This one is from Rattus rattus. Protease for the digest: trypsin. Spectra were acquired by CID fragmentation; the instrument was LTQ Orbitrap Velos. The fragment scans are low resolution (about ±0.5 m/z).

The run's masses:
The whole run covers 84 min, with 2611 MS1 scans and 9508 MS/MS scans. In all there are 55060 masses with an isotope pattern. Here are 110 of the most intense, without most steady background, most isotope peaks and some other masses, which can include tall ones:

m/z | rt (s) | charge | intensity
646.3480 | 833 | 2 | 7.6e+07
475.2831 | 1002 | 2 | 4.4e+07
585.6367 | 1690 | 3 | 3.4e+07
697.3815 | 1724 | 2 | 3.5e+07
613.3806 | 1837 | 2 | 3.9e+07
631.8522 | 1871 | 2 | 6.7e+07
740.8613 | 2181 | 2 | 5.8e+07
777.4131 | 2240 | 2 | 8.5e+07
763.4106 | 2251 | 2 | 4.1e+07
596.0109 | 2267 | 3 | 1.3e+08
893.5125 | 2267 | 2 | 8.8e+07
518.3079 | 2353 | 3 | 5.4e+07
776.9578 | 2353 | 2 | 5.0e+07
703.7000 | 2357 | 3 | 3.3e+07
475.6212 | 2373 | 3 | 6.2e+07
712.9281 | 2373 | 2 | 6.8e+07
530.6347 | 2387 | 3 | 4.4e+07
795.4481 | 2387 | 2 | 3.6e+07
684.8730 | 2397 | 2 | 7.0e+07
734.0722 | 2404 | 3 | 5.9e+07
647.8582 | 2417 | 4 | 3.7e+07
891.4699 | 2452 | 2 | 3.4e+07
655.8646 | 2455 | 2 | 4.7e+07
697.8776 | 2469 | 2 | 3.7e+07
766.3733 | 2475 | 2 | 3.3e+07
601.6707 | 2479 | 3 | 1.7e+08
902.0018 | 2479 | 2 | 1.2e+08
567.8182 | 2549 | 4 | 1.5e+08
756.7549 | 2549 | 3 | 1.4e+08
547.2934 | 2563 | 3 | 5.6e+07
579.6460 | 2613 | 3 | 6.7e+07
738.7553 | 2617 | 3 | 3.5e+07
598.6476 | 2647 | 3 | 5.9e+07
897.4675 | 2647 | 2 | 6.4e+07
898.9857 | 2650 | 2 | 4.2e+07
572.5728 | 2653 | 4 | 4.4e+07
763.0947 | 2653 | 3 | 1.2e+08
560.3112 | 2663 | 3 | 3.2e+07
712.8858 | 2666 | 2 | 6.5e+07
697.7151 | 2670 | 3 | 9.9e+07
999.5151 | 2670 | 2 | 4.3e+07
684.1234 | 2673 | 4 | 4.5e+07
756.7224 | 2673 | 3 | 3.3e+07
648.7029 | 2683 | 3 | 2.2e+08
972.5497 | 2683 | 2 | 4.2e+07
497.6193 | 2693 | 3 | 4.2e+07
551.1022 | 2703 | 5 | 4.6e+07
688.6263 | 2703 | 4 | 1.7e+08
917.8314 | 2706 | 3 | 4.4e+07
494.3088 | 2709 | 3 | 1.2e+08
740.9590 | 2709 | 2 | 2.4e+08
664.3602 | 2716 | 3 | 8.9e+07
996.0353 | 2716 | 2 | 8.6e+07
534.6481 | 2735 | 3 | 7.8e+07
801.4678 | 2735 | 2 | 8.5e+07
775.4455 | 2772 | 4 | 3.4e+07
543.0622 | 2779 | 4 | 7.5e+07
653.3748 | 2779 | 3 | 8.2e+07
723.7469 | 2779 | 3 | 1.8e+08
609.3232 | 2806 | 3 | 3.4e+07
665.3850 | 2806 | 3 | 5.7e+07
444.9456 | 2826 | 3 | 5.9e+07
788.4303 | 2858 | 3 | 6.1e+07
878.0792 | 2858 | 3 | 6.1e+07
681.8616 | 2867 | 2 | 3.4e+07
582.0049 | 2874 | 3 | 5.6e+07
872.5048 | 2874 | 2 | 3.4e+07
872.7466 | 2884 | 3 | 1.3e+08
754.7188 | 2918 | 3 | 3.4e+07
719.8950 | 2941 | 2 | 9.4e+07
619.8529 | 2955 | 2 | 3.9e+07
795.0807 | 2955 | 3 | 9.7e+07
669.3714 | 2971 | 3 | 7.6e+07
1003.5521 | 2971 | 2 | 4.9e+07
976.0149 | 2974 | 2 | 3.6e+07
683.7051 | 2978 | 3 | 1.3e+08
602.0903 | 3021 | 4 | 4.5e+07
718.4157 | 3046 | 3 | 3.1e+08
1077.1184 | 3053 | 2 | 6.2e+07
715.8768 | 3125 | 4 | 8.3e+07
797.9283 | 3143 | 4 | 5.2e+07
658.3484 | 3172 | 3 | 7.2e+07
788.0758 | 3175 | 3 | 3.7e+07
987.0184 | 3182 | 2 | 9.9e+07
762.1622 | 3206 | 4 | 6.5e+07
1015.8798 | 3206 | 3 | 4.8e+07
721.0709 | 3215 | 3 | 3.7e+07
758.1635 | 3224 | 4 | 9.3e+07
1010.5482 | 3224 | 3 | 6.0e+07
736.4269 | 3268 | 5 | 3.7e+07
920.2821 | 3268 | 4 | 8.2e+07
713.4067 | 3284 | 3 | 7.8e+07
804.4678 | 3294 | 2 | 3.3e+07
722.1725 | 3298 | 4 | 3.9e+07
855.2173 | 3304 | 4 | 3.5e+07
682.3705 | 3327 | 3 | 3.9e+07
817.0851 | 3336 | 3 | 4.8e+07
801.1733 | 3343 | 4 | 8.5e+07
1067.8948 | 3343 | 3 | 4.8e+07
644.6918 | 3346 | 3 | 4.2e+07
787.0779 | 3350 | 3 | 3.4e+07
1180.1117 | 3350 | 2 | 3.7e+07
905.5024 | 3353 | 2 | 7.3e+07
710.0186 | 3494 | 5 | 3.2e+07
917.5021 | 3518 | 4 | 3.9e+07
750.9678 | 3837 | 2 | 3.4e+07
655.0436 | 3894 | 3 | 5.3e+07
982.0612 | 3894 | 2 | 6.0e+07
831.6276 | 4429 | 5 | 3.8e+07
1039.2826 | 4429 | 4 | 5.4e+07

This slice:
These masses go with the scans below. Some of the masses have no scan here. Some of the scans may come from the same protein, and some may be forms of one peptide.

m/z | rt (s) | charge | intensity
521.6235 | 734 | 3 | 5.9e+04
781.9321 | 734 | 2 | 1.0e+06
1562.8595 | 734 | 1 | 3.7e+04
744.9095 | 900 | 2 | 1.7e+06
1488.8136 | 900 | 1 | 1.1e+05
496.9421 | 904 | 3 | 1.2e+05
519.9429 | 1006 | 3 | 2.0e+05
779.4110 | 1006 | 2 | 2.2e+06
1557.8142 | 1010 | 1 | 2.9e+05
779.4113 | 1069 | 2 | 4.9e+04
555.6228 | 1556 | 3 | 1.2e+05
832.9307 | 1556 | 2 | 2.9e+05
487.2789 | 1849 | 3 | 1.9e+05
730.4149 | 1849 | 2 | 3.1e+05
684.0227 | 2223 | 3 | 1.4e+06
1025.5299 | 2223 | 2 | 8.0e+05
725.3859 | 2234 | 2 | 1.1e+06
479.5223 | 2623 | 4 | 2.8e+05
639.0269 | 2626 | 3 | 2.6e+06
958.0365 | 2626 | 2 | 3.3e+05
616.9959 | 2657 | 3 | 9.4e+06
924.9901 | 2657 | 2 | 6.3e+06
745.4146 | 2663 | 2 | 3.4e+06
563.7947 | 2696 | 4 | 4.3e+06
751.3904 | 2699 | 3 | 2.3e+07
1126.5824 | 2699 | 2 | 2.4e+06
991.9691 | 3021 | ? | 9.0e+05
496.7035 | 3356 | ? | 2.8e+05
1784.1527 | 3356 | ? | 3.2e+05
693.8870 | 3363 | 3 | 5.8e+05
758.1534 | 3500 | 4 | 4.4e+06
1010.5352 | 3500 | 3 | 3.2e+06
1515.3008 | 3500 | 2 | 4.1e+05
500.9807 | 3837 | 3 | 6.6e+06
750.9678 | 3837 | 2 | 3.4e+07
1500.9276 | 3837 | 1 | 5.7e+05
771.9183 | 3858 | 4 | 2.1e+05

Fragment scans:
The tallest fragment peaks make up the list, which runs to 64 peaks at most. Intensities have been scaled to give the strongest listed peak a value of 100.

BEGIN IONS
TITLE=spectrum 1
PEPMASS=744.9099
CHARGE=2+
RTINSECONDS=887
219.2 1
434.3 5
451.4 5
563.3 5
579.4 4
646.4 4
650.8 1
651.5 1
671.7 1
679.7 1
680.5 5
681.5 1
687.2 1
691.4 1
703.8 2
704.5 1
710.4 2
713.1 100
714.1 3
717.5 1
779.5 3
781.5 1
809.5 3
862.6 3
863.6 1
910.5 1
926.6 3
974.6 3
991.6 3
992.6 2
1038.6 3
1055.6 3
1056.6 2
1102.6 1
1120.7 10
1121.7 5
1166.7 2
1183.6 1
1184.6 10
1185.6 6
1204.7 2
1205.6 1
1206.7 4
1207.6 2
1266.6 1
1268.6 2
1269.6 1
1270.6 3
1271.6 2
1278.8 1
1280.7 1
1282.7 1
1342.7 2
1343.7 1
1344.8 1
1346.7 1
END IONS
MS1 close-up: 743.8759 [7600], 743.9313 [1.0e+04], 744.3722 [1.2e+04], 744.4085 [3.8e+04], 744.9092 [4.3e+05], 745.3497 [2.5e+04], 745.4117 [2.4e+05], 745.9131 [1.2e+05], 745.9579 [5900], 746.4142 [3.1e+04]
Matches:
1. (+304.21)-EEM(+15.99)VTGAK(+304.21) (90%)
Source protein: E3 ubiquitin-protein ligase synoviolin (Syvn1, A6HZC0, Rattus norvegicus)
Ions assigned:
451.4: y1
579.4: y3
680.5: y4
779.5: y5
926.6: y6
1055.6: y7
563.3: b2
710.4: b3
809.5: b4
910.5: b5
681.5: y4+i
1056.6: y7+i

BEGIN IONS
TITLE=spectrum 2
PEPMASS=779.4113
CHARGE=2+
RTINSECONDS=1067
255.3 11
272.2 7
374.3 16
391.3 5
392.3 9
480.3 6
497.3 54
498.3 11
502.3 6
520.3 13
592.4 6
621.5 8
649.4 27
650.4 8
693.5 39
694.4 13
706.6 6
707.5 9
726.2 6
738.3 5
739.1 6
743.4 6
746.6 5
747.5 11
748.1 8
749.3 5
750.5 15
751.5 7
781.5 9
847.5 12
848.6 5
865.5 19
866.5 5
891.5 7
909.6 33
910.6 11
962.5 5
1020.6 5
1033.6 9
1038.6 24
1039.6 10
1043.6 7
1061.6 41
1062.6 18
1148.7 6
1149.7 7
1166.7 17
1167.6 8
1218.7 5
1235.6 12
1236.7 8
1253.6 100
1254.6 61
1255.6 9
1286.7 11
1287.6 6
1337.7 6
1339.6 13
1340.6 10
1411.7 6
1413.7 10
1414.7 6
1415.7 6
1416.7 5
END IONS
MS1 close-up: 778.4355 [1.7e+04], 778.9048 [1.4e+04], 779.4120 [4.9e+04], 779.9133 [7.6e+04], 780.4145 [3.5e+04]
Matches:
1. (+304.21)-SQEESPVPQPR (99%)
Source protein: Tight junction protein 2 (Tjp2, A0ABK0LFN1, Rattus norvegicus)
Ions assigned:
272.2: y2
497.3: y4
693.5: y6
909.6: y8
1038.6: y9
1166.7: y10
392.3: b1
520.3: b2
649.4: b3
865.5: b5
962.5: b6
1061.6: b7
1286.7: b9
480.3: y4-NH3
891.5: y8-H2O
1020.6: y9-H2O
1148.7: y10-H2O
1149.7: y10-NH3
502.3: b2-H2O
847.5: b5-H2O
1043.6: b7-H2O
621.5: a3
750.5: a4
1033.6: a7
498.3: y4+i
650.4: b3+i
694.4: y6+i
866.5: b5+i
910.6: y8+i
1039.6: y9+i
1062.6: b7+i
1167.6: y10+i
1287.6: b9+i

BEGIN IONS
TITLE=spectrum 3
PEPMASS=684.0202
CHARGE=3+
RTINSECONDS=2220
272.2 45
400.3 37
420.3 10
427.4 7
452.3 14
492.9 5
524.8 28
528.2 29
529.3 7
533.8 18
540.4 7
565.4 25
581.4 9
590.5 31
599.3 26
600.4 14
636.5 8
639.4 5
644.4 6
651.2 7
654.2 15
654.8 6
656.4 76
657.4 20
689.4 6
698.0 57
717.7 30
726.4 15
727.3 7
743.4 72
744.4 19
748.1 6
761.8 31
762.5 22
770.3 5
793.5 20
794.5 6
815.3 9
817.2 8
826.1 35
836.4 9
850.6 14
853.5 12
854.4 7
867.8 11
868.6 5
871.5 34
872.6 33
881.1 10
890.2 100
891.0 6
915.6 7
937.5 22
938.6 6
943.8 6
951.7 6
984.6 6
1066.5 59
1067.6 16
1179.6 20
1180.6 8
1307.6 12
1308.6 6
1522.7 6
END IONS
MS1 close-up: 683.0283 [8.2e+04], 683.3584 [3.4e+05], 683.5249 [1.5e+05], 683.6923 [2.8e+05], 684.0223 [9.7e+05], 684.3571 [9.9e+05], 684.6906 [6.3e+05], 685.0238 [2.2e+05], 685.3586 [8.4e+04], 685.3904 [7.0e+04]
Matches:
1. (+304.21)-M(+15.99)LVEGSELQSGAQQPR (99%)
Source protein: Thymidylate synthase (Tyms, P45352, Rattus norvegicus)
Ions assigned:
272.2: y2
400.3: y3
528.2: y4
599.3: y5
656.4: y6
743.4: y7
871.5: y8
984.6: y9
492.9: y9²⁺
452.3: b1
565.4: b2
793.5: b4
850.6: b5
937.5: b6
1066.5: b7
533.8: b7²⁺
1179.6: b8
590.5: b8²⁺
1307.6: b9
654.2: b9²⁺
698.0: b10²⁺
1522.7: b12
761.8: b12²⁺
826.1: b13²⁺
890.2: b14²⁺
639.4: y6-NH3
853.5: y8-H2O
427.4: y8-H2O²⁺
717.7: b11-H2O²⁺
817.2: b13-H2O²⁺
881.1: b14-H2O²⁺
636.5: a3
581.4: b8-H2O²⁺ or y5-H2O
726.4: b11²⁺ or y7-NH3
529.3: y4+i
657.4: y6+i
744.4: y7+i
794.5: b4+i
1067.6: b7+i
1180.6: b8+i
1308.6: b9+i

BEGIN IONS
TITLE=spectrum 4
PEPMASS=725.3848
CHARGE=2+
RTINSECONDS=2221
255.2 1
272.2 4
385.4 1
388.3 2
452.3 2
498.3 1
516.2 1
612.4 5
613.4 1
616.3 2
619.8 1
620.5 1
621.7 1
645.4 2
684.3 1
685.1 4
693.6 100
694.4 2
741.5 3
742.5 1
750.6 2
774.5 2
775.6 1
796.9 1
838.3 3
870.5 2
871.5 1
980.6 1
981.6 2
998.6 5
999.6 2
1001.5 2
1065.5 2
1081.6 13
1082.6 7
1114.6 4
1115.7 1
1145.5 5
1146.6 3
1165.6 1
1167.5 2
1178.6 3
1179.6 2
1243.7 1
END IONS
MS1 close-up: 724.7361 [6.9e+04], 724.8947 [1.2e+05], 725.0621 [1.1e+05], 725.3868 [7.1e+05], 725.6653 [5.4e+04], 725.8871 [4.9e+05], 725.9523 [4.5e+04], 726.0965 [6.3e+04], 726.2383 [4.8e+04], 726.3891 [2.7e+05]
Matches:
1. (+304.21)-M(+15.99)QEENLIPR (90%)
Source protein: Leucine-rich PPR motif-containing protein, mitochondrial (Lrpprc, Q5SGE0, Rattus norvegicus)
Ions assigned:
272.2: y2
612.4: y5
741.5: y6
870.5: y7
998.6: y8
1065.5: b6
1178.6: b7
613.4: y5+i
742.5: y6+i
871.5: y7+i
999.6: y8+i
1179.6: b7+i

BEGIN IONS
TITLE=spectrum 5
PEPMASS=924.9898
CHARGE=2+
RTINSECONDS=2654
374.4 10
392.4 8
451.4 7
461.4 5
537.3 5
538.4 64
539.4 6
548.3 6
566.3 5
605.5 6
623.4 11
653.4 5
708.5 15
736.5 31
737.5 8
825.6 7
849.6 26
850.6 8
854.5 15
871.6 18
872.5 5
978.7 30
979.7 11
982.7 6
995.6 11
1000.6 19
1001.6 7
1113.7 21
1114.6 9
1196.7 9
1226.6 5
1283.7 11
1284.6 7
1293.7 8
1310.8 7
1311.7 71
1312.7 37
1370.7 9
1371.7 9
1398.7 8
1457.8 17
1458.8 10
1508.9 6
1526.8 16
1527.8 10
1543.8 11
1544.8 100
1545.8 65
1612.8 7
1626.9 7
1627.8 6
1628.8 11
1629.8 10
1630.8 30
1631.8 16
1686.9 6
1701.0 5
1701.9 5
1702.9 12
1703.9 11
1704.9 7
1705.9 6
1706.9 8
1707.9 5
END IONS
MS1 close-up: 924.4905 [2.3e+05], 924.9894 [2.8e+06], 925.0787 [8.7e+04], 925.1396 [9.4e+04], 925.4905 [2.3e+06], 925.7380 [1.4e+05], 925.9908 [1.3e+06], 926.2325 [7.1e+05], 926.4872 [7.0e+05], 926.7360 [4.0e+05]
Matches:
1. (+304.21)-SSSGLLEW(+31.99)DSK(+304.21) (90%)
Source protein: Heterogeneous nuclear ribonucleoprotein L (Hnrnpl, F1LQ48, Rattus norvegicus)
Ions assigned:
653.4: y3
871.6: y4
1000.6: y5
1113.7: y6
1283.7: y8
1370.7: y9
1457.8: y10
392.4: b1
566.3: b3
623.4: b4
736.5: b5
849.6: b6
978.7: b7
1196.7: b8
1311.7: b9
1398.7: b10
854.5: y4-NH3
982.7: y5-H2O
461.4: b2-H2O
548.3: b3-H2O
605.5: b4-H2O
1293.7: b9-H2O
708.5: a5
538.4: a3 or y2
737.5: b5+i
850.6: b6+i
872.5: y4+i
979.7: b7+i
1001.6: y5+i
1114.6: y6+i
1284.6: y8+i
1312.7: b9+i
1371.7: y9+i
1458.8: y10+i

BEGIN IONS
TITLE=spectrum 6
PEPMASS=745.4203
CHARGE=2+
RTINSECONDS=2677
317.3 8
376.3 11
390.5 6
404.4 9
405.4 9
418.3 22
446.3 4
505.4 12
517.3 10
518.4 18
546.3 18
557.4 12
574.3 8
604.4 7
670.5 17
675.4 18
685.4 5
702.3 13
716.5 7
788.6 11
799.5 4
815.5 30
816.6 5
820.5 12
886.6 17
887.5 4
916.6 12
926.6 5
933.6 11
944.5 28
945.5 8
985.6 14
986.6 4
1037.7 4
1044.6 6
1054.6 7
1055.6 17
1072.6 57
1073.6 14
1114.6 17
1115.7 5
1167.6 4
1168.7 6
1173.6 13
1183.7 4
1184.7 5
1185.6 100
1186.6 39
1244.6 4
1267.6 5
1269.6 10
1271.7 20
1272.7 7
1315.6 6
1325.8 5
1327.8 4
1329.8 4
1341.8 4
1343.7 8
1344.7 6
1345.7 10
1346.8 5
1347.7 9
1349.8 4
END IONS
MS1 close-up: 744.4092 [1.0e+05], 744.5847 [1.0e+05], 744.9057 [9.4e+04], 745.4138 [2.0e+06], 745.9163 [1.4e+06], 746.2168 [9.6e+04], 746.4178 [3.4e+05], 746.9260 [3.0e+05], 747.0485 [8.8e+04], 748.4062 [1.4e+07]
Matches:
1. (+304.21)-LQELQQEAAR (90%)
Source protein: GRIP and coiled-coil domain-containing protein 1 (Gcc1, A6IEA5, Rattus norvegicus)
Ions assigned:
317.3: y3
446.3: y4
574.3: y5
702.3: y6
815.5: y7
944.5: y8
1072.6: y9
418.3: b1
546.3: b2
675.4: b3
788.6: b4
916.6: b5
1044.6: b6
1173.6: b7
1244.6: b8
1315.6: b9
557.4: y5-NH3
685.4: y6-NH3
926.6: y8-H2O
1054.6: y9-H2O
1055.6: y9-NH3
390.5: a1
518.4: a2
816.6: y7+i
945.5: y8+i
1073.6: y9+i

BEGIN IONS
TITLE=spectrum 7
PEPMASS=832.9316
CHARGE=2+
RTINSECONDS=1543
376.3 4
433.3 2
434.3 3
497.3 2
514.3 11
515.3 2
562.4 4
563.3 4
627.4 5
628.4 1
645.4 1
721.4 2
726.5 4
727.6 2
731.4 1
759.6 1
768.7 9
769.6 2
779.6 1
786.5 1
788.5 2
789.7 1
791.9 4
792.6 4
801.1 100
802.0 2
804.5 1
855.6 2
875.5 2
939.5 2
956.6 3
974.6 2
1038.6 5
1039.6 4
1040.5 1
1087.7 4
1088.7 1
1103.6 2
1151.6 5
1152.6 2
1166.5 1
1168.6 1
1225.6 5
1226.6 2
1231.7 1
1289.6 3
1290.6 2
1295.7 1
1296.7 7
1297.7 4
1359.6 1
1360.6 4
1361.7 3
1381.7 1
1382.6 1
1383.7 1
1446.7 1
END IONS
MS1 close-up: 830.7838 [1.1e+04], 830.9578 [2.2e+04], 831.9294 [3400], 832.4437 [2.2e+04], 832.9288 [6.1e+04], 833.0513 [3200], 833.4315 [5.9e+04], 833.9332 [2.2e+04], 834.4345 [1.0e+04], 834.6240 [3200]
Matches:
1. (+304.21)-AGEM(+15.99)TEVLPNQR (99%)
Source protein: SEC14-like protein 2 (Sec14l2, Q99MS0, Rattus norvegicus)
Ions assigned:
514.3: y4
627.4: y5
726.5: y6
956.6: y8
1289.6: y11
376.3: b1
562.4: b3
1038.6: b7
1151.6: b8
515.3: y4+i
628.4: y5+i
727.6: y6+i
1152.6: b8+i
1290.6: y11+i

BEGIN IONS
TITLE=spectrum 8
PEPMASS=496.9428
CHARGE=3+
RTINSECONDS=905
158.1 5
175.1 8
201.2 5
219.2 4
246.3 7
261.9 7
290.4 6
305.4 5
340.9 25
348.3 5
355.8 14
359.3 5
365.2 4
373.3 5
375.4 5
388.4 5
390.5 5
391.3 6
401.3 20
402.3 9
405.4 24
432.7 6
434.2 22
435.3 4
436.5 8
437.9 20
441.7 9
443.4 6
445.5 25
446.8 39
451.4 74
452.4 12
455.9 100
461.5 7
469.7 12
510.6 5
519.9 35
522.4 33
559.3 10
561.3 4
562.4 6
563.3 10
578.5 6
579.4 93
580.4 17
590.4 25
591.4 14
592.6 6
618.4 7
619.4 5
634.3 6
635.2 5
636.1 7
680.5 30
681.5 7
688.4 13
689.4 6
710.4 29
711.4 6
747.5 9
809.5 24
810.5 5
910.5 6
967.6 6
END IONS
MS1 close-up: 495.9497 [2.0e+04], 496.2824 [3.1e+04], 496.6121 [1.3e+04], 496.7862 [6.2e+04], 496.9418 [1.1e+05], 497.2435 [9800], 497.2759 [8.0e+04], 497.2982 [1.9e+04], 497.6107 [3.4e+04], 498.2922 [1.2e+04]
Same neutral mass as scan 1, at another charge and at about the same time. Recurring here: scan 1's b2, b3, b4, b5, y1, y3 and y4.
Matches:
1. (+304.21)-EEM(+15.99)VTGAK(+304.21) (99%)
Source protein: E3 ubiquitin-protein ligase synoviolin (Syvn1, A6HZC0, Rattus norvegicus)
Ions assigned:
451.4: y1
522.4: y2
579.4: y3
680.5: y4
340.9: y4²⁺
390.5: y5²⁺
434.2: b1
563.3: b2
710.4: b3
355.8: b3²⁺
809.5: b4
405.4: b4²⁺
910.5: b5
455.9: b5²⁺
967.6: b6
519.9: b7²⁺
562.4: y3-NH3
446.8: b5-H2O²⁺
435.3: b1+i
452.4: y1+i
580.4: y3+i
681.5: y4+i
711.4: b3+i
810.5: b4+i

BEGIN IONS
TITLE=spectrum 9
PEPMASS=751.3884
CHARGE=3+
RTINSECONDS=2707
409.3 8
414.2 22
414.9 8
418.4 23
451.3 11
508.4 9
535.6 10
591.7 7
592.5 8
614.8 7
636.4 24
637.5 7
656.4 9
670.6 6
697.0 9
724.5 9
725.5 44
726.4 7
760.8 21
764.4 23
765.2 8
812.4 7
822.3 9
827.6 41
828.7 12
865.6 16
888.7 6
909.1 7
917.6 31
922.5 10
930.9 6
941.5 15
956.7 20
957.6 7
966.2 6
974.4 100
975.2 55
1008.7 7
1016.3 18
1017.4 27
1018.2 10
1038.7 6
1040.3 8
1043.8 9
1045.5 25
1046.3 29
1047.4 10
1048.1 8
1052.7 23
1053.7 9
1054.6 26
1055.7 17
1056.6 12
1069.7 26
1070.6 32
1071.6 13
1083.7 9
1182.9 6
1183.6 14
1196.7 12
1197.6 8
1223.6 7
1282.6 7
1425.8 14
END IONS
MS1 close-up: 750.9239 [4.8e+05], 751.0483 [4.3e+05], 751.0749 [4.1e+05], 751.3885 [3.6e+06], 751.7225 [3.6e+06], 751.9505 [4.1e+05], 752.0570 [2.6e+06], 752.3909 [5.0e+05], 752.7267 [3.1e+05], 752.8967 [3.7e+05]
Matches:
1. (+304.21)-SW(+31.99)DSEEILEGYK(+304.21)R (90%)
Source protein: Asparagine--tRNA ligase, cytoplasmic (Nars1, F1LPV0, Rattus norvegicus)
Ions assigned:
827.6: y4
414.2: y4²⁺
956.7: y5
1069.7: y6
535.6: y6²⁺
1182.9: y7
656.4: y8²⁺
764.4: y10²⁺
822.3: y11²⁺
930.9: y12²⁺
725.5: b3
812.4: b4
941.5: b5
1070.6: b6
1183.6: b7
1425.8: b9
1052.7: y6-NH3
726.4: b3+i
828.7: y4+i
957.6: y5+i
1053.7: y6-NH3+i
1071.6: b6+i

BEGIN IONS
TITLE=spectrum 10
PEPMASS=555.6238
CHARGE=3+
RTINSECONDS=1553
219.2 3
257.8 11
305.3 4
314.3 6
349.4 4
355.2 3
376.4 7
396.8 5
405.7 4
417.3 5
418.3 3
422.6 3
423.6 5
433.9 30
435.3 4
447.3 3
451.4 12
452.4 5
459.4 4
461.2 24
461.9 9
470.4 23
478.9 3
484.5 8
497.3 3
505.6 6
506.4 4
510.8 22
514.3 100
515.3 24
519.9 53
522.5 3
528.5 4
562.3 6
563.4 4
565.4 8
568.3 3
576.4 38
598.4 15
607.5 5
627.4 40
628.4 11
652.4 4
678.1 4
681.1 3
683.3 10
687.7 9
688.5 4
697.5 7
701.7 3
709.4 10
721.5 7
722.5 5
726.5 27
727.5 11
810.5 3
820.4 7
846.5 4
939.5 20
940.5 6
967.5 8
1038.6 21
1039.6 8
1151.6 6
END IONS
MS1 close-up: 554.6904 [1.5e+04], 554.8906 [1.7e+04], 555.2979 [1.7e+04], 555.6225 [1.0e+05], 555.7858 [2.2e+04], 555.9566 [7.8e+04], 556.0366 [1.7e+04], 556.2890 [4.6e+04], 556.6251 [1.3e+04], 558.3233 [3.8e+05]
The same neutral mass as scan 7, in a different charge state and at about the same time. The peaks in common include scan 7's b1, b3, b7, b8, y4, y5 and y6.
Matches:
1. (+304.21)-AGEM(+15.99)TEVLPNQR (99%)
Source protein: SEC14-like protein 2 (Sec14l2, Q99MS0, Rattus norvegicus)
Ions assigned:
417.3: y3
514.3: y4
257.8: y4²⁺
627.4: y5
314.3: y5²⁺
726.5: y6
478.9: y8²⁺
376.4: b1
562.3: b3
709.4: b4
810.5: b5
939.5: b6
470.4: b6²⁺
1038.6: b7
519.9: b7²⁺
1151.6: b8
576.4: b8²⁺
497.3: y4-NH3
461.2: b6-H2O²⁺
510.8: b7-H2O²⁺
515.3: y4+i
628.4: y5+i
727.5: y6+i
940.5: b6+i
1039.6: b7+i

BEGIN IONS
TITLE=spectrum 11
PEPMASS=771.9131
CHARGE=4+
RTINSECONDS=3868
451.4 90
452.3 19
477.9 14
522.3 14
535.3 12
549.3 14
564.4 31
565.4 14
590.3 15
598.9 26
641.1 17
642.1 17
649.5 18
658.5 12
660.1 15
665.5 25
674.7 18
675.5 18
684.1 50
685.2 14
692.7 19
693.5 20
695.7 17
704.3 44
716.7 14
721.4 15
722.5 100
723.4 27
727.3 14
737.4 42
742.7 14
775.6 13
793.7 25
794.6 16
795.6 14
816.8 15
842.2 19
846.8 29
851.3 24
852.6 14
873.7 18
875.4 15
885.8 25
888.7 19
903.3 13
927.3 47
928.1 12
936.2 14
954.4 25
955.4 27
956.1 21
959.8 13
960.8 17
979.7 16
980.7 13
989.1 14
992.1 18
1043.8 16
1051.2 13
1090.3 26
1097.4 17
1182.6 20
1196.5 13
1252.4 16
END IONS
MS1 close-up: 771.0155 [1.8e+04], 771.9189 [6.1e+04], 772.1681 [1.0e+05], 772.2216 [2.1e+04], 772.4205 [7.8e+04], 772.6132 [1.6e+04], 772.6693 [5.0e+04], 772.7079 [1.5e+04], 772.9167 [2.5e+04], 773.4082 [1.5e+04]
Matches:
1. NDANPETHAFVTSPEIVTALAIAGTLK(+304.21) (85%)
2. another sequence or form (15%)
Source protein: Aconitate hydratase, mitochondrial (Aco2, Q9ER34, Rattus norvegicus)
Ions assigned:
451.4: y1
564.4: y2
665.5: y3
722.5: y4
549.3: b10²⁺
1196.5: b11
598.9: b11²⁺
649.5: b12²⁺
1090.3: b21²⁺
775.6: y5-H2O
684.1: b13-H2O²⁺
989.1: b19-H2O²⁺
793.7: y5 or y13-H2O²⁺
851.3: y14²⁺ or a8
452.3: y1+i
565.4: y2+i
723.4: y4+i

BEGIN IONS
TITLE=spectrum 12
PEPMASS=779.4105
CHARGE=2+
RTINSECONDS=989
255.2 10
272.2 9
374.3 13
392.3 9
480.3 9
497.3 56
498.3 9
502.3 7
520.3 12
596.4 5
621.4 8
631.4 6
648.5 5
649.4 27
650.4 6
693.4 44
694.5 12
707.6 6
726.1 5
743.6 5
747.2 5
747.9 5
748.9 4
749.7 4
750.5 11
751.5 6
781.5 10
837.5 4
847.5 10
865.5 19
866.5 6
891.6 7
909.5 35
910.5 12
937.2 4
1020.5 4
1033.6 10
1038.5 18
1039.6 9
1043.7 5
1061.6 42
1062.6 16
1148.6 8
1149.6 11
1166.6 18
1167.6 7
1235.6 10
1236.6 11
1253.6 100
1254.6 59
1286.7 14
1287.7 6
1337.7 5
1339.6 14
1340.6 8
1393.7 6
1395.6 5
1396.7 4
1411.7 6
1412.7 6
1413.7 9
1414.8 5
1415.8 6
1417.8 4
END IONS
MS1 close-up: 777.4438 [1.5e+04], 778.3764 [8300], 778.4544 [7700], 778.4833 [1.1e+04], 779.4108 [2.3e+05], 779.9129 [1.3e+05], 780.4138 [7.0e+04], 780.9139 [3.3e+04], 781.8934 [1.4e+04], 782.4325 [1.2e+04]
The same precursor as scan 2. Recurring here: scan 2's b7, b9, y2, y4, y6, y8, y9 and y10.
Matches:
1. (+304.21)-SQEESPVPQPR (99%)
Source protein: Tight junction protein 2 (Tjp2, A0ABK0LFN1, Rattus norvegicus)
Ions assigned:
272.2: y2
497.3: y4
596.4: y5
693.4: y6
909.5: y8
1038.5: y9
1166.6: y10
392.3: b1
520.3: b2
649.4: b3
865.5: b5
1061.6: b7
1286.7: b9
255.2: y2-NH3
480.3: y4-NH3
891.6: y8-H2O
1020.5: y9-H2O
1148.6: y10-H2O
1149.6: y10-NH3
502.3: b2-H2O
631.4: b3-H2O
847.5: b5-H2O
1043.7: b7-H2O
621.4: a3
750.5: a4
837.5: a5
1033.6: a7
498.3: y4+i
650.4: b3+i
694.5: y6+i
866.5: b5+i
910.5: y8+i
1039.6: y9+i
1062.6: b7+i
1167.6: y10+i
1287.7: b9+i

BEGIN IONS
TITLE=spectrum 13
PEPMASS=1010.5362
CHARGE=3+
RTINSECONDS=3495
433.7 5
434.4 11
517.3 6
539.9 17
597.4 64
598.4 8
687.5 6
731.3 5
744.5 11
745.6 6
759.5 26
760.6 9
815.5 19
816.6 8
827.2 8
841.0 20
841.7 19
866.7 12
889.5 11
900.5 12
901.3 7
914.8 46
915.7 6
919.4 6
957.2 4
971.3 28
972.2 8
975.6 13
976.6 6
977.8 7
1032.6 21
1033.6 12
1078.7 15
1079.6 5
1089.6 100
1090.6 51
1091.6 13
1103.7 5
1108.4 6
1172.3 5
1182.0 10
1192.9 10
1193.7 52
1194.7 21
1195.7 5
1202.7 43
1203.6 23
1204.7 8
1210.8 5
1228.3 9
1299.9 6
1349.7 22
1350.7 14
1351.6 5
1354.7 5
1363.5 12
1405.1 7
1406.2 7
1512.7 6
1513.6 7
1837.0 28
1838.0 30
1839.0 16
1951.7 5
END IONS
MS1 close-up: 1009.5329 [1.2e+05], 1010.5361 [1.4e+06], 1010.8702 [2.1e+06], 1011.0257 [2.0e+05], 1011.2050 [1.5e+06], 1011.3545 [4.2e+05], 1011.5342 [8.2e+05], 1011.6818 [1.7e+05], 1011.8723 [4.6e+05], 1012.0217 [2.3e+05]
Matches:
1. (+304.21)-EK(+304.21)PDDPLNYFIGGC(+57.02)AGGLTLGAR (99%)
Source protein: NADH dehydrogenase [ubiquinone] 1 alpha subcomplex subunit 11 (Ndufa11, Q80W89, Rattus norvegicus)
Ions assigned:
687.5: y7
744.5: y8
815.5: y9
975.6: y10
1032.6: y11
1089.6: y12
1202.7: y13
1349.7: y14
1512.7: y15
1837.0: y18
919.4: y18²⁺
866.7: b2
1078.7: b4
539.9: b4²⁺
1193.7: b5
597.4: b5²⁺
759.5: b8²⁺
841.0: b9²⁺
914.8: b10²⁺
971.3: b11²⁺
1108.4: b14²⁺
1172.3: b16²⁺
745.6: y8+i
816.6: y9+i
1033.6: y11+i
1079.6: b4+i
1090.6: y12+i
1194.7: b5+i
1203.6: y13+i
1350.7: y14+i
1838.0: y18+i

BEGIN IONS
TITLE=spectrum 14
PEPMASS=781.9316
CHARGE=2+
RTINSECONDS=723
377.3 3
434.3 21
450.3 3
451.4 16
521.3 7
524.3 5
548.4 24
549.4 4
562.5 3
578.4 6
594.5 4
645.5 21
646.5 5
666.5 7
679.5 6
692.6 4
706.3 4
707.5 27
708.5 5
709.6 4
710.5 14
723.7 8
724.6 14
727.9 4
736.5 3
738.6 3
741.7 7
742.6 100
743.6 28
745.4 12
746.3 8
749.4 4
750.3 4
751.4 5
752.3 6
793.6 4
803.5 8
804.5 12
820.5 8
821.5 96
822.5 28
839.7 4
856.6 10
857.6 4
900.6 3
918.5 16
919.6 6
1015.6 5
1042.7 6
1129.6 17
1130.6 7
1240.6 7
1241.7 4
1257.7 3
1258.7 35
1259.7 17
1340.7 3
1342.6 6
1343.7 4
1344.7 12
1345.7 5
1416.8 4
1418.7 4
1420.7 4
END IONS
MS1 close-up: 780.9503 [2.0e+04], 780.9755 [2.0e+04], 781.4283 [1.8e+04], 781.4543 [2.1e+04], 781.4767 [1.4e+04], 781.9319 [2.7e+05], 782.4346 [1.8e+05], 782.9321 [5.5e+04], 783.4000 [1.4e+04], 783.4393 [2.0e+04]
Matches:
1. (+304.21)-ESGENPPPK(+304.21) (99%)
Source protein: Kinesin family member 4A (Kif4a, E9PSJ3, Rattus norvegicus)
Ions assigned:
451.4: y1
548.4: y2
645.5: y3
742.6: y4
856.6: y5
1042.7: y7
1129.6: y8
434.3: b1
521.3: b2
578.4: b3
707.5: b4
821.5: b5
918.5: b6
1015.6: b7
724.6: y4-H2O
803.5: b5-H2O
804.5: b5-NH3
900.6: b6-H2O
679.5: a4
549.4: y2+i
646.5: y3+i
708.5: b4+i
743.6: y4+i
822.5: b5+i
857.6: y5+i
919.6: b6+i
1130.6: y8+i

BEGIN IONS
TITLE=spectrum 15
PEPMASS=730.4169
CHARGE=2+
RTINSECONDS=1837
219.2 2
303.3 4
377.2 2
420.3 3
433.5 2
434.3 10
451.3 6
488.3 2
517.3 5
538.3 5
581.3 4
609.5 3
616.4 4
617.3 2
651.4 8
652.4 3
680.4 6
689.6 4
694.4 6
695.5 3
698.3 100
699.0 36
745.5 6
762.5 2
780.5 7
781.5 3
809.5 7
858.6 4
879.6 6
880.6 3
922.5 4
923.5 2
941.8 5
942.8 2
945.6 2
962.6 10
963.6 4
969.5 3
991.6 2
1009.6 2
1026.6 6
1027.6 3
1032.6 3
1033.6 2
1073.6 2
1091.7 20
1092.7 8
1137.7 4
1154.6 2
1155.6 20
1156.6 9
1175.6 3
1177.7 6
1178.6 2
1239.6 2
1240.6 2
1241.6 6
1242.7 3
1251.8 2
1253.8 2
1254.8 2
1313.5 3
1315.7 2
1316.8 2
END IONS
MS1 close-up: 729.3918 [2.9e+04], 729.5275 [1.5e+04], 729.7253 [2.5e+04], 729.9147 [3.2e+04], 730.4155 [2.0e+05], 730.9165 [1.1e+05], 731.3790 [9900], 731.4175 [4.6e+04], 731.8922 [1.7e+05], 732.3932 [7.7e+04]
Matches:
1. (+304.21)-EM(+15.99)VELSK(+304.21) (90%)
Source protein: Vacuolar protein-sorting-associated protein 36 (Vps36, P0C0A2, Rattus norvegicus)
Ions assigned:
451.3: y1
538.3: y2
651.4: y3
780.5: y4
879.6: y5
1026.6: y6
434.3: b1
581.3: b2
680.4: b3
809.5: b4
922.5: b5
762.5: y4-H2O
991.6: b6-H2O
880.6: y5+i
923.5: b5+i
1027.6: y6+i

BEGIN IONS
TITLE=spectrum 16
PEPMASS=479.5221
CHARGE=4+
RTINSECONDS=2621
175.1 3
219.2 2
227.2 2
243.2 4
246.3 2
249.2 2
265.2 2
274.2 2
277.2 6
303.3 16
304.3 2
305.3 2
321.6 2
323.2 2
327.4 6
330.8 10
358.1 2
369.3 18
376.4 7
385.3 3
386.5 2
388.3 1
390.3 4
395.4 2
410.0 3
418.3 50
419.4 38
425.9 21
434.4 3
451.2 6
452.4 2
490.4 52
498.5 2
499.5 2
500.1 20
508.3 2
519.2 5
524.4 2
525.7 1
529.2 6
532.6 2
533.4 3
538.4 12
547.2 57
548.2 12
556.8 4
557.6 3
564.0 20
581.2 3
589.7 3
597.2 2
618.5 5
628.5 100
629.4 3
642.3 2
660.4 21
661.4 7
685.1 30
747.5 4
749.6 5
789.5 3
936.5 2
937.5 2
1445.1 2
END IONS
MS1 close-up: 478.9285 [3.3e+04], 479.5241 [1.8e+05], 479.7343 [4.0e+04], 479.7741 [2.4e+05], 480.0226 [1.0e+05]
Matches:
1. (+304.21)-K(+304.21)LEFELEDGAR (99%)
Source protein: ATP synthase subunit C lysine N-methyltransferase (Atpsckmt, D3ZLY0, Rattus norvegicus)
Ions assigned:
175.1: y1
246.3: y2
303.3: y3
418.3: y4
547.2: y5
274.2: y5²⁺
660.4: y6
330.8: y6²⁺
789.5: y7
936.5: y8
533.4: y9²⁺
589.7: y10²⁺
369.3: b1²⁺
425.9: b2²⁺
490.4: b3²⁺
564.0: b4²⁺
628.5: b5²⁺
685.1: b6²⁺
749.6: b7²⁺
265.2: y5-H2O²⁺
642.3: y6-H2O
548.2: y5+i
661.4: y6+i

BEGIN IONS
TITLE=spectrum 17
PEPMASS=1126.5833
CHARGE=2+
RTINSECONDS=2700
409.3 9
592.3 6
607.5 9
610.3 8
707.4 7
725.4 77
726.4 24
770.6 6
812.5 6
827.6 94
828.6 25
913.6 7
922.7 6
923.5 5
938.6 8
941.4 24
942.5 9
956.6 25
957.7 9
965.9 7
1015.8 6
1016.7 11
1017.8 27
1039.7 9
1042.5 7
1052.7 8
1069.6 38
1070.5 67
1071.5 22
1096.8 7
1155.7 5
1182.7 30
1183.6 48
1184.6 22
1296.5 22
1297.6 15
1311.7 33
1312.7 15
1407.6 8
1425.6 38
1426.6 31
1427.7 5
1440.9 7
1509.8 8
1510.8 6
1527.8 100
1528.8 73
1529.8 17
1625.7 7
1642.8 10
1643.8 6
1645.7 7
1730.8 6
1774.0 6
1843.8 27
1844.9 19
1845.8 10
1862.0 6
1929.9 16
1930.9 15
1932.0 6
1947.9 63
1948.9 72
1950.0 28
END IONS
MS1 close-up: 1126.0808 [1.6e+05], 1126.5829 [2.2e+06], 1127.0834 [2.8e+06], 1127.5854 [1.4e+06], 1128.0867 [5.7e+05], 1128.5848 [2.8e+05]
The same neutral mass as scan 9, in a different charge state and at about the same time. Shared peaks include scan 9's b5, b6, b7, b9, y4, y5, y6 and y7.
Matches:
1. (+304.21)-SW(+31.99)DSEEILEGYK(+304.21)R (90%)
Source protein: Asparagine--tRNA ligase, cytoplasmic (Nars1, F1LPV0, Rattus norvegicus)
Ions assigned:
607.5: y2
770.6: y3
827.6: y4
956.6: y5
1069.6: y6
1182.7: y7
1311.7: y8
1440.9: y9
1527.8: y10
1642.8: y11
610.3: b2
725.4: b3
812.5: b4
941.4: b5
1070.5: b6
1183.6: b7
1296.5: b8
1425.6: b9
1645.7: b11
1039.7: b12²⁺
938.6: y5-H2O
1052.7: y6-NH3
1509.8: y10-H2O
1625.7: y11-NH3
1843.8: y12-NH3
592.3: b2-H2O
707.4: b3-H2O
1407.6: b9-H2O
1042.5: a6
1155.7: a7
726.4: b3+i
828.6: y4+i
942.5: b5+i
957.7: y5+i
1071.5: b6+i
1184.6: b7+i
1297.6: b8+i
1312.7: y8+i
1426.6: b9+i
1528.8: y10+i
1643.8: y11+i
1844.9: y12-NH3+i

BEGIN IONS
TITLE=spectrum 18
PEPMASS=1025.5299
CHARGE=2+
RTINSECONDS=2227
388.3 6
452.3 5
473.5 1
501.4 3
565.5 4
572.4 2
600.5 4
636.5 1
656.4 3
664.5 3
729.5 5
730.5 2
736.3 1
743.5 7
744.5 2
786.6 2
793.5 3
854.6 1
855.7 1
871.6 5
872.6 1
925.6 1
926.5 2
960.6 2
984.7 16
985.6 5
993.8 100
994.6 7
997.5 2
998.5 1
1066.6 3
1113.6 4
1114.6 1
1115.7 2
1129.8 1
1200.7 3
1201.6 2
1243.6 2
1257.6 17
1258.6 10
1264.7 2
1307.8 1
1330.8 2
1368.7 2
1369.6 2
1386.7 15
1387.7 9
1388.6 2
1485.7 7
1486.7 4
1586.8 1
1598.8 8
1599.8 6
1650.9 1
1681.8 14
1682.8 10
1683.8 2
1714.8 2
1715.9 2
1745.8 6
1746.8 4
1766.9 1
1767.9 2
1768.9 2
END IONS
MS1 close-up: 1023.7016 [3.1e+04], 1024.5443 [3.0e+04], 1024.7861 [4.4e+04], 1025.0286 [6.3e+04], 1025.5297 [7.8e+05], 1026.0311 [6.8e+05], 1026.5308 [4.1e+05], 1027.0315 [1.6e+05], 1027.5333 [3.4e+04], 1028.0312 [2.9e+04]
Same neutral mass as scan 3, at another charge and at about the same time. Shared peaks include that scan's b2, b4, b7, b9, y6, y7, y8 and y9.
Matches:
1. (+304.21)-M(+15.99)LVEGSELQSGAQQPR (99%)
Source protein: Thymidylate synthase (Tyms, P45352, Rattus norvegicus)
Ions assigned:
656.4: y6
743.5: y7
871.6: y8
984.7: y9
1113.6: y10
1200.7: y11
1257.6: y12
1386.7: y13
1485.7: y14
1598.8: y15
452.3: b1
565.5: b2
664.5: b3
793.5: b4
1066.6: b7
1307.8: b9
1368.7: y13-H2O
744.5: y7+i
872.6: y8+i
985.6: y9+i
1114.6: y10+i
1201.6: y11+i
1258.6: y12+i
1387.7: y13+i
1486.7: y14+i
1599.8: y15+i

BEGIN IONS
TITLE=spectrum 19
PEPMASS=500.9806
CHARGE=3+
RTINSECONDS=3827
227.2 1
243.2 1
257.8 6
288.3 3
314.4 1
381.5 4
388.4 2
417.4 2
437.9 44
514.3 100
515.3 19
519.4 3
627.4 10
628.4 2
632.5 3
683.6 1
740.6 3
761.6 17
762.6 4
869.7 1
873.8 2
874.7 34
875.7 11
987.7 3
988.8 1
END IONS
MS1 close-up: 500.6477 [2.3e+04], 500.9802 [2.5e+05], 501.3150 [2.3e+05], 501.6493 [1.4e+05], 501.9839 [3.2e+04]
Matches:
1. (+304.21)-TLLELIPELR (99%)
Source protein: Leucine-rich PPR motif-containing protein, mitochondrial (Lrpprc, Q5SGE0, Rattus norvegicus)
Ions assigned:
288.3: y2
417.4: y3
514.3: y4
257.8: y4²⁺
627.4: y5
740.6: y6
869.7: y7
519.4: b2
632.5: b3
761.6: b4
381.5: b4²⁺
874.7: b5
437.9: b5²⁺
987.7: b6
515.3: y4+i
628.4: y5+i
762.6: b4+i
875.7: b5+i
988.8: b6+i

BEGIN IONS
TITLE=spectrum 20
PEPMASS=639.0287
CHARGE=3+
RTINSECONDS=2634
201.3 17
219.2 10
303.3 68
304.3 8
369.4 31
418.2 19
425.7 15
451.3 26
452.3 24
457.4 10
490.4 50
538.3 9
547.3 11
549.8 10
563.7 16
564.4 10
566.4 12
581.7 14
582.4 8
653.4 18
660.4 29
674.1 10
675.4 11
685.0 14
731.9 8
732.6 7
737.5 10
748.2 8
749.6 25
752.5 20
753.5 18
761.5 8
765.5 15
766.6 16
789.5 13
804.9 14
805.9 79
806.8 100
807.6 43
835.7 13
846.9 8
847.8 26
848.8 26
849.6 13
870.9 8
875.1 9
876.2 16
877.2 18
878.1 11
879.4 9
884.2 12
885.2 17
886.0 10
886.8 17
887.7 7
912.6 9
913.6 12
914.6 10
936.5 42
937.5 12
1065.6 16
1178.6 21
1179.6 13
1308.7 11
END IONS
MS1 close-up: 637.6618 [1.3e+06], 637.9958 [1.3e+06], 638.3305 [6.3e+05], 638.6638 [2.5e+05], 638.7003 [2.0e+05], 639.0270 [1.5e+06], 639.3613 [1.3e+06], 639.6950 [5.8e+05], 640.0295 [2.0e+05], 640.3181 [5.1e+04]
The same neutral mass as scan 16, in a different charge state and at about the same time. Recurring here: that scan's b6²⁺, b7²⁺, y3, y4, y5, y6, y7 and y8.
Matches:
1. (+304.21)-K(+304.21)LEFELEDGAR (99%)
Source protein: ATP synthase subunit C lysine N-methyltransferase (Atpsckmt, D3ZLY0, Rattus norvegicus)
Ions assigned:
303.3: y3
418.2: y4
547.3: y5
660.4: y6
789.5: y7
936.5: y8
1065.6: y9
1178.6: y10
737.5: b1
369.4: b1²⁺
490.4: b3²⁺
685.0: b6²⁺
749.6: b7²⁺
806.8: b8²⁺
835.7: b9²⁺
937.5: y8+i
1179.6: y10+i

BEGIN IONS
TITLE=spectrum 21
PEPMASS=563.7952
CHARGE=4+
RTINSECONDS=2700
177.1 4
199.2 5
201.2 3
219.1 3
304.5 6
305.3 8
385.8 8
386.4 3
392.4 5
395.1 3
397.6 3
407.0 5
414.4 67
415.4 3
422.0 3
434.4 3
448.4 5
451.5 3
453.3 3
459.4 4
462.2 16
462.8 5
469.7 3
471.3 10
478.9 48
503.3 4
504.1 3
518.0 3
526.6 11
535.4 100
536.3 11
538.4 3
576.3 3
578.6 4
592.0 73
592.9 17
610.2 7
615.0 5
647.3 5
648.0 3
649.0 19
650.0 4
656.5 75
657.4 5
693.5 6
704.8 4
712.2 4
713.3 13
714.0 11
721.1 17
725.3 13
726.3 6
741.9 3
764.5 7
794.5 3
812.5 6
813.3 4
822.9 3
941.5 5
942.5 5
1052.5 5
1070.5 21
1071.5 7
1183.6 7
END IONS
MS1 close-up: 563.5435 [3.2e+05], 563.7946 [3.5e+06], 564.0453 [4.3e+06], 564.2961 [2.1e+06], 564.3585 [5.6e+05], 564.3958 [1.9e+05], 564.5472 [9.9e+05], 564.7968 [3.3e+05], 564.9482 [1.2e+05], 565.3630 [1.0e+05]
The same neutral mass as scan 17, at another charge and at about the same time. Recurring here: that scan's b2, b3, b4, b5, b6 and b7.
Matches:
1. (+304.21)-SW(+31.99)DSEEILEGYK(+304.21)R (90%)
Source protein: Asparagine--tRNA ligase, cytoplasmic (Nars1, F1LPV0, Rattus norvegicus)
Ions assigned:
385.8: y3²⁺
414.4: y4²⁺
478.9: y5²⁺
535.4: y6²⁺
592.0: y7²⁺
656.5: y8²⁺
721.1: y9²⁺
764.5: y10²⁺
392.4: b1
610.2: b2
725.3: b3
812.5: b4
941.5: b5
471.3: b5²⁺
1070.5: b6
1183.6: b7
649.0: b8²⁺
713.3: b9²⁺
741.9: b10²⁺
794.5: b4-H2O
726.3: b3+i
813.3: b4+i
1071.5: b6+i

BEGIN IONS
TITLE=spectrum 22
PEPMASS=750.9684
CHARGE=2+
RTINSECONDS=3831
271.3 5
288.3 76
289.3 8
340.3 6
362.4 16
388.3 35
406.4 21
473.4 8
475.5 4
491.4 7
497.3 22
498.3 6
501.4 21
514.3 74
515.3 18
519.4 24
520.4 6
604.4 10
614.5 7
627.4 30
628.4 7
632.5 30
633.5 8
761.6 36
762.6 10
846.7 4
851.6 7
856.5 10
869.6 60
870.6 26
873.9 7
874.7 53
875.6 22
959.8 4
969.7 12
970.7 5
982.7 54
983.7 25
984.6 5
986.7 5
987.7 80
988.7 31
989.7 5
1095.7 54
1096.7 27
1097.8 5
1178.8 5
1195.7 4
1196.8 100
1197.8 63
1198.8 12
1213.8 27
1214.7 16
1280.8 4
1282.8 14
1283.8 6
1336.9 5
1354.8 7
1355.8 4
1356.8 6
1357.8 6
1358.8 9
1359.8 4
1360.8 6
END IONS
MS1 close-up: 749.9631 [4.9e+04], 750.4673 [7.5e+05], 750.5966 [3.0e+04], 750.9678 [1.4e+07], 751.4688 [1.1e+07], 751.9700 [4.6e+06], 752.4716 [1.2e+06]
The same neutral mass as scan 19, at another charge and at about the same time. Recurring here: that scan's b3, b4, b5, b6, y2, y4, y5 and y7.
Matches:
1. (+304.21)-TLLELIPELR (99%)
Source protein: Leucine-rich PPR motif-containing protein, mitochondrial (Lrpprc, Q5SGE0, Rattus norvegicus)
Ions assigned:
288.3: y2
514.3: y4
627.4: y5
869.6: y7
982.7: y8
1095.7: y9
406.4: b1
519.4: b2
632.5: b3
761.6: b4
874.7: b5
987.7: b6
1213.8: b8
271.3: y2-NH3
497.3: y4-NH3
851.6: y7-H2O
501.4: b2-H2O
614.5: b3-H2O
969.7: b6-H2O
1195.7: b8-H2O
491.4: a2
604.4: a3
846.7: a5
959.8: a6
498.3: y4-NH3+i
515.3: y4+i
520.4: b2+i
628.4: y5+i
633.5: b3+i
762.6: b4+i
870.6: y7+i
875.6: b5+i
970.7: b6-H2O+i
983.7: y8+i
988.7: b6+i
1096.7: y9+i
1214.7: b8+i

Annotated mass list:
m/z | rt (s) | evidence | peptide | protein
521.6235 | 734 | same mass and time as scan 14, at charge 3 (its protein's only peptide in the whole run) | (+304.21)-ESGENPPPK(+304.21) | Kif4a (rests on one peptide)
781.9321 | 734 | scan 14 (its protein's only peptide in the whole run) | (+304.21)-ESGENPPPK(+304.21) | Kif4a (rests on one peptide)
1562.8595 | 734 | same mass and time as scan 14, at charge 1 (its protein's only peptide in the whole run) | (+304.21)-ESGENPPPK(+304.21) | Kif4a (rests on one peptide)
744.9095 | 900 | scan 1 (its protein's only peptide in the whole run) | (+304.21)-EEM(+15.99)VTGAK(+304.21) | Syvn1 (rests on one peptide)
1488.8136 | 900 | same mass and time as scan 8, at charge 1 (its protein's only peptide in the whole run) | (+304.21)-EEM(+15.99)VTGAK(+304.21) | Syvn1 (rests on one peptide)
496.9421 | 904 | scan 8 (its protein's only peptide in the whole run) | (+304.21)-EEM(+15.99)VTGAK(+304.21) | Syvn1 (rests on one peptide)
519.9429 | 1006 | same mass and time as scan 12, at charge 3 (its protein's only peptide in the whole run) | (+304.21)-SQEESPVPQPR | Tjp2 (rests on one peptide)
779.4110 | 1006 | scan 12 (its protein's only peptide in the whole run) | (+304.21)-SQEESPVPQPR | Tjp2 (rests on one peptide)
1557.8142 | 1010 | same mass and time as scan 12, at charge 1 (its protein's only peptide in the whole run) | (+304.21)-SQEESPVPQPR | Tjp2 (rests on one peptide)
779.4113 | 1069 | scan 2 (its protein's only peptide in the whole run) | (+304.21)-SQEESPVPQPR | Tjp2 (rests on one peptide)
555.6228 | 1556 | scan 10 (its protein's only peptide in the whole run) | (+304.21)-AGEM(+15.99)TEVLPNQR | Sec14l2 (rests on one peptide)
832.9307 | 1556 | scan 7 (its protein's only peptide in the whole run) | (+304.21)-AGEM(+15.99)TEVLPNQR | Sec14l2 (rests on one peptide)
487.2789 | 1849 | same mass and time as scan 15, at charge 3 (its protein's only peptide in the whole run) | (+304.21)-EM(+15.99)VELSK(+304.21) | Vps36 (rests on one peptide)
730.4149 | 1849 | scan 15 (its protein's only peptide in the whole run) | (+304.21)-EM(+15.99)VELSK(+304.21) | Vps36 (rests on one peptide)
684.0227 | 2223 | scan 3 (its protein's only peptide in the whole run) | (+304.21)-M(+15.99)LVEGSELQSGAQQPR | Tyms (rests on one peptide)
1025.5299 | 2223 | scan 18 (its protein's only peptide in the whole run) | (+304.21)-M(+15.99)LVEGSELQSGAQQPR | Tyms (rests on one peptide)
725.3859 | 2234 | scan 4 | (+304.21)-M(+15.99)QEENLIPR | Lrpprc
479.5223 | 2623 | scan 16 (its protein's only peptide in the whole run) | (+304.21)-K(+304.21)LEFELEDGAR | Atpsckmt (rests on one peptide)
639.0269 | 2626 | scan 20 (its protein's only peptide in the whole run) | (+304.21)-K(+304.21)LEFELEDGAR | Atpsckmt (rests on one peptide)
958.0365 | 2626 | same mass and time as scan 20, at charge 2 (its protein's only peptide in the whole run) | (+304.21)-K(+304.21)LEFELEDGAR | Atpsckmt (rests on one peptide)
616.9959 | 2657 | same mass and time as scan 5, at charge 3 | (+304.21)-SSSGLLEW(+31.99)DSK(+304.21) | Hnrnpl
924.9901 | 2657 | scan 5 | (+304.21)-SSSGLLEW(+31.99)DSK(+304.21) | Hnrnpl
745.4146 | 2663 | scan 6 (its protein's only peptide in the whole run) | (+304.21)-LQELQQEAAR | Gcc1 (rests on one peptide)
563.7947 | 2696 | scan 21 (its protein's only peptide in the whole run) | (+304.21)-SW(+31.99)DSEEILEGYK(+304.21)R | Nars1 (rests on one peptide)
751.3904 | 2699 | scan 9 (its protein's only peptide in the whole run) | (+304.21)-SW(+31.99)DSEEILEGYK(+304.21)R | Nars1 (rests on one peptide)
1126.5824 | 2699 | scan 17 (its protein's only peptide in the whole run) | (+304.21)-SW(+31.99)DSEEILEGYK(+304.21)R | Nars1 (rests on one peptide)
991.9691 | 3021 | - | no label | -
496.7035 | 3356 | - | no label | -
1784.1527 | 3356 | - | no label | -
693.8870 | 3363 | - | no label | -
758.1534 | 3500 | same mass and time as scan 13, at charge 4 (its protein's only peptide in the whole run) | (+304.21)-EK(+304.21)PDDPLNYFIGGC(+57.02)AGGLTLGAR | Ndufa11 (rests on one peptide)
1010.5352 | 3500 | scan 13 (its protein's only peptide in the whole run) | (+304.21)-EK(+304.21)PDDPLNYFIGGC(+57.02)AGGLTLGAR | Ndufa11 (rests on one peptide)
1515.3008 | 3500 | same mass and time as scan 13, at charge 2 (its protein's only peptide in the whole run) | (+304.21)-EK(+304.21)PDDPLNYFIGGC(+57.02)AGGLTLGAR | Ndufa11 (rests on one peptide)
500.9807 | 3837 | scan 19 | (+304.21)-TLLELIPELR | Lrpprc
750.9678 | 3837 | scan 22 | (+304.21)-TLLELIPELR | Lrpprc
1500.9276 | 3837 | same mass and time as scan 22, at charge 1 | (+304.21)-TLLELIPELR | Lrpprc
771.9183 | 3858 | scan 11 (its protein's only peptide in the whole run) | NDANPETHAFVTSPEIVTALAIAGTLK(+304.21) | Aco2 (rests on one peptide)

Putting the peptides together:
- Scans 4, 19 and 22: 2 peptides of Leucine-rich PPR motif-containing protein, mitochondrial (Lrpprc, Q5SGE0, Rattus norvegicus). These scans cover residues 980-988 and 1304-1313 of its 1392 residues.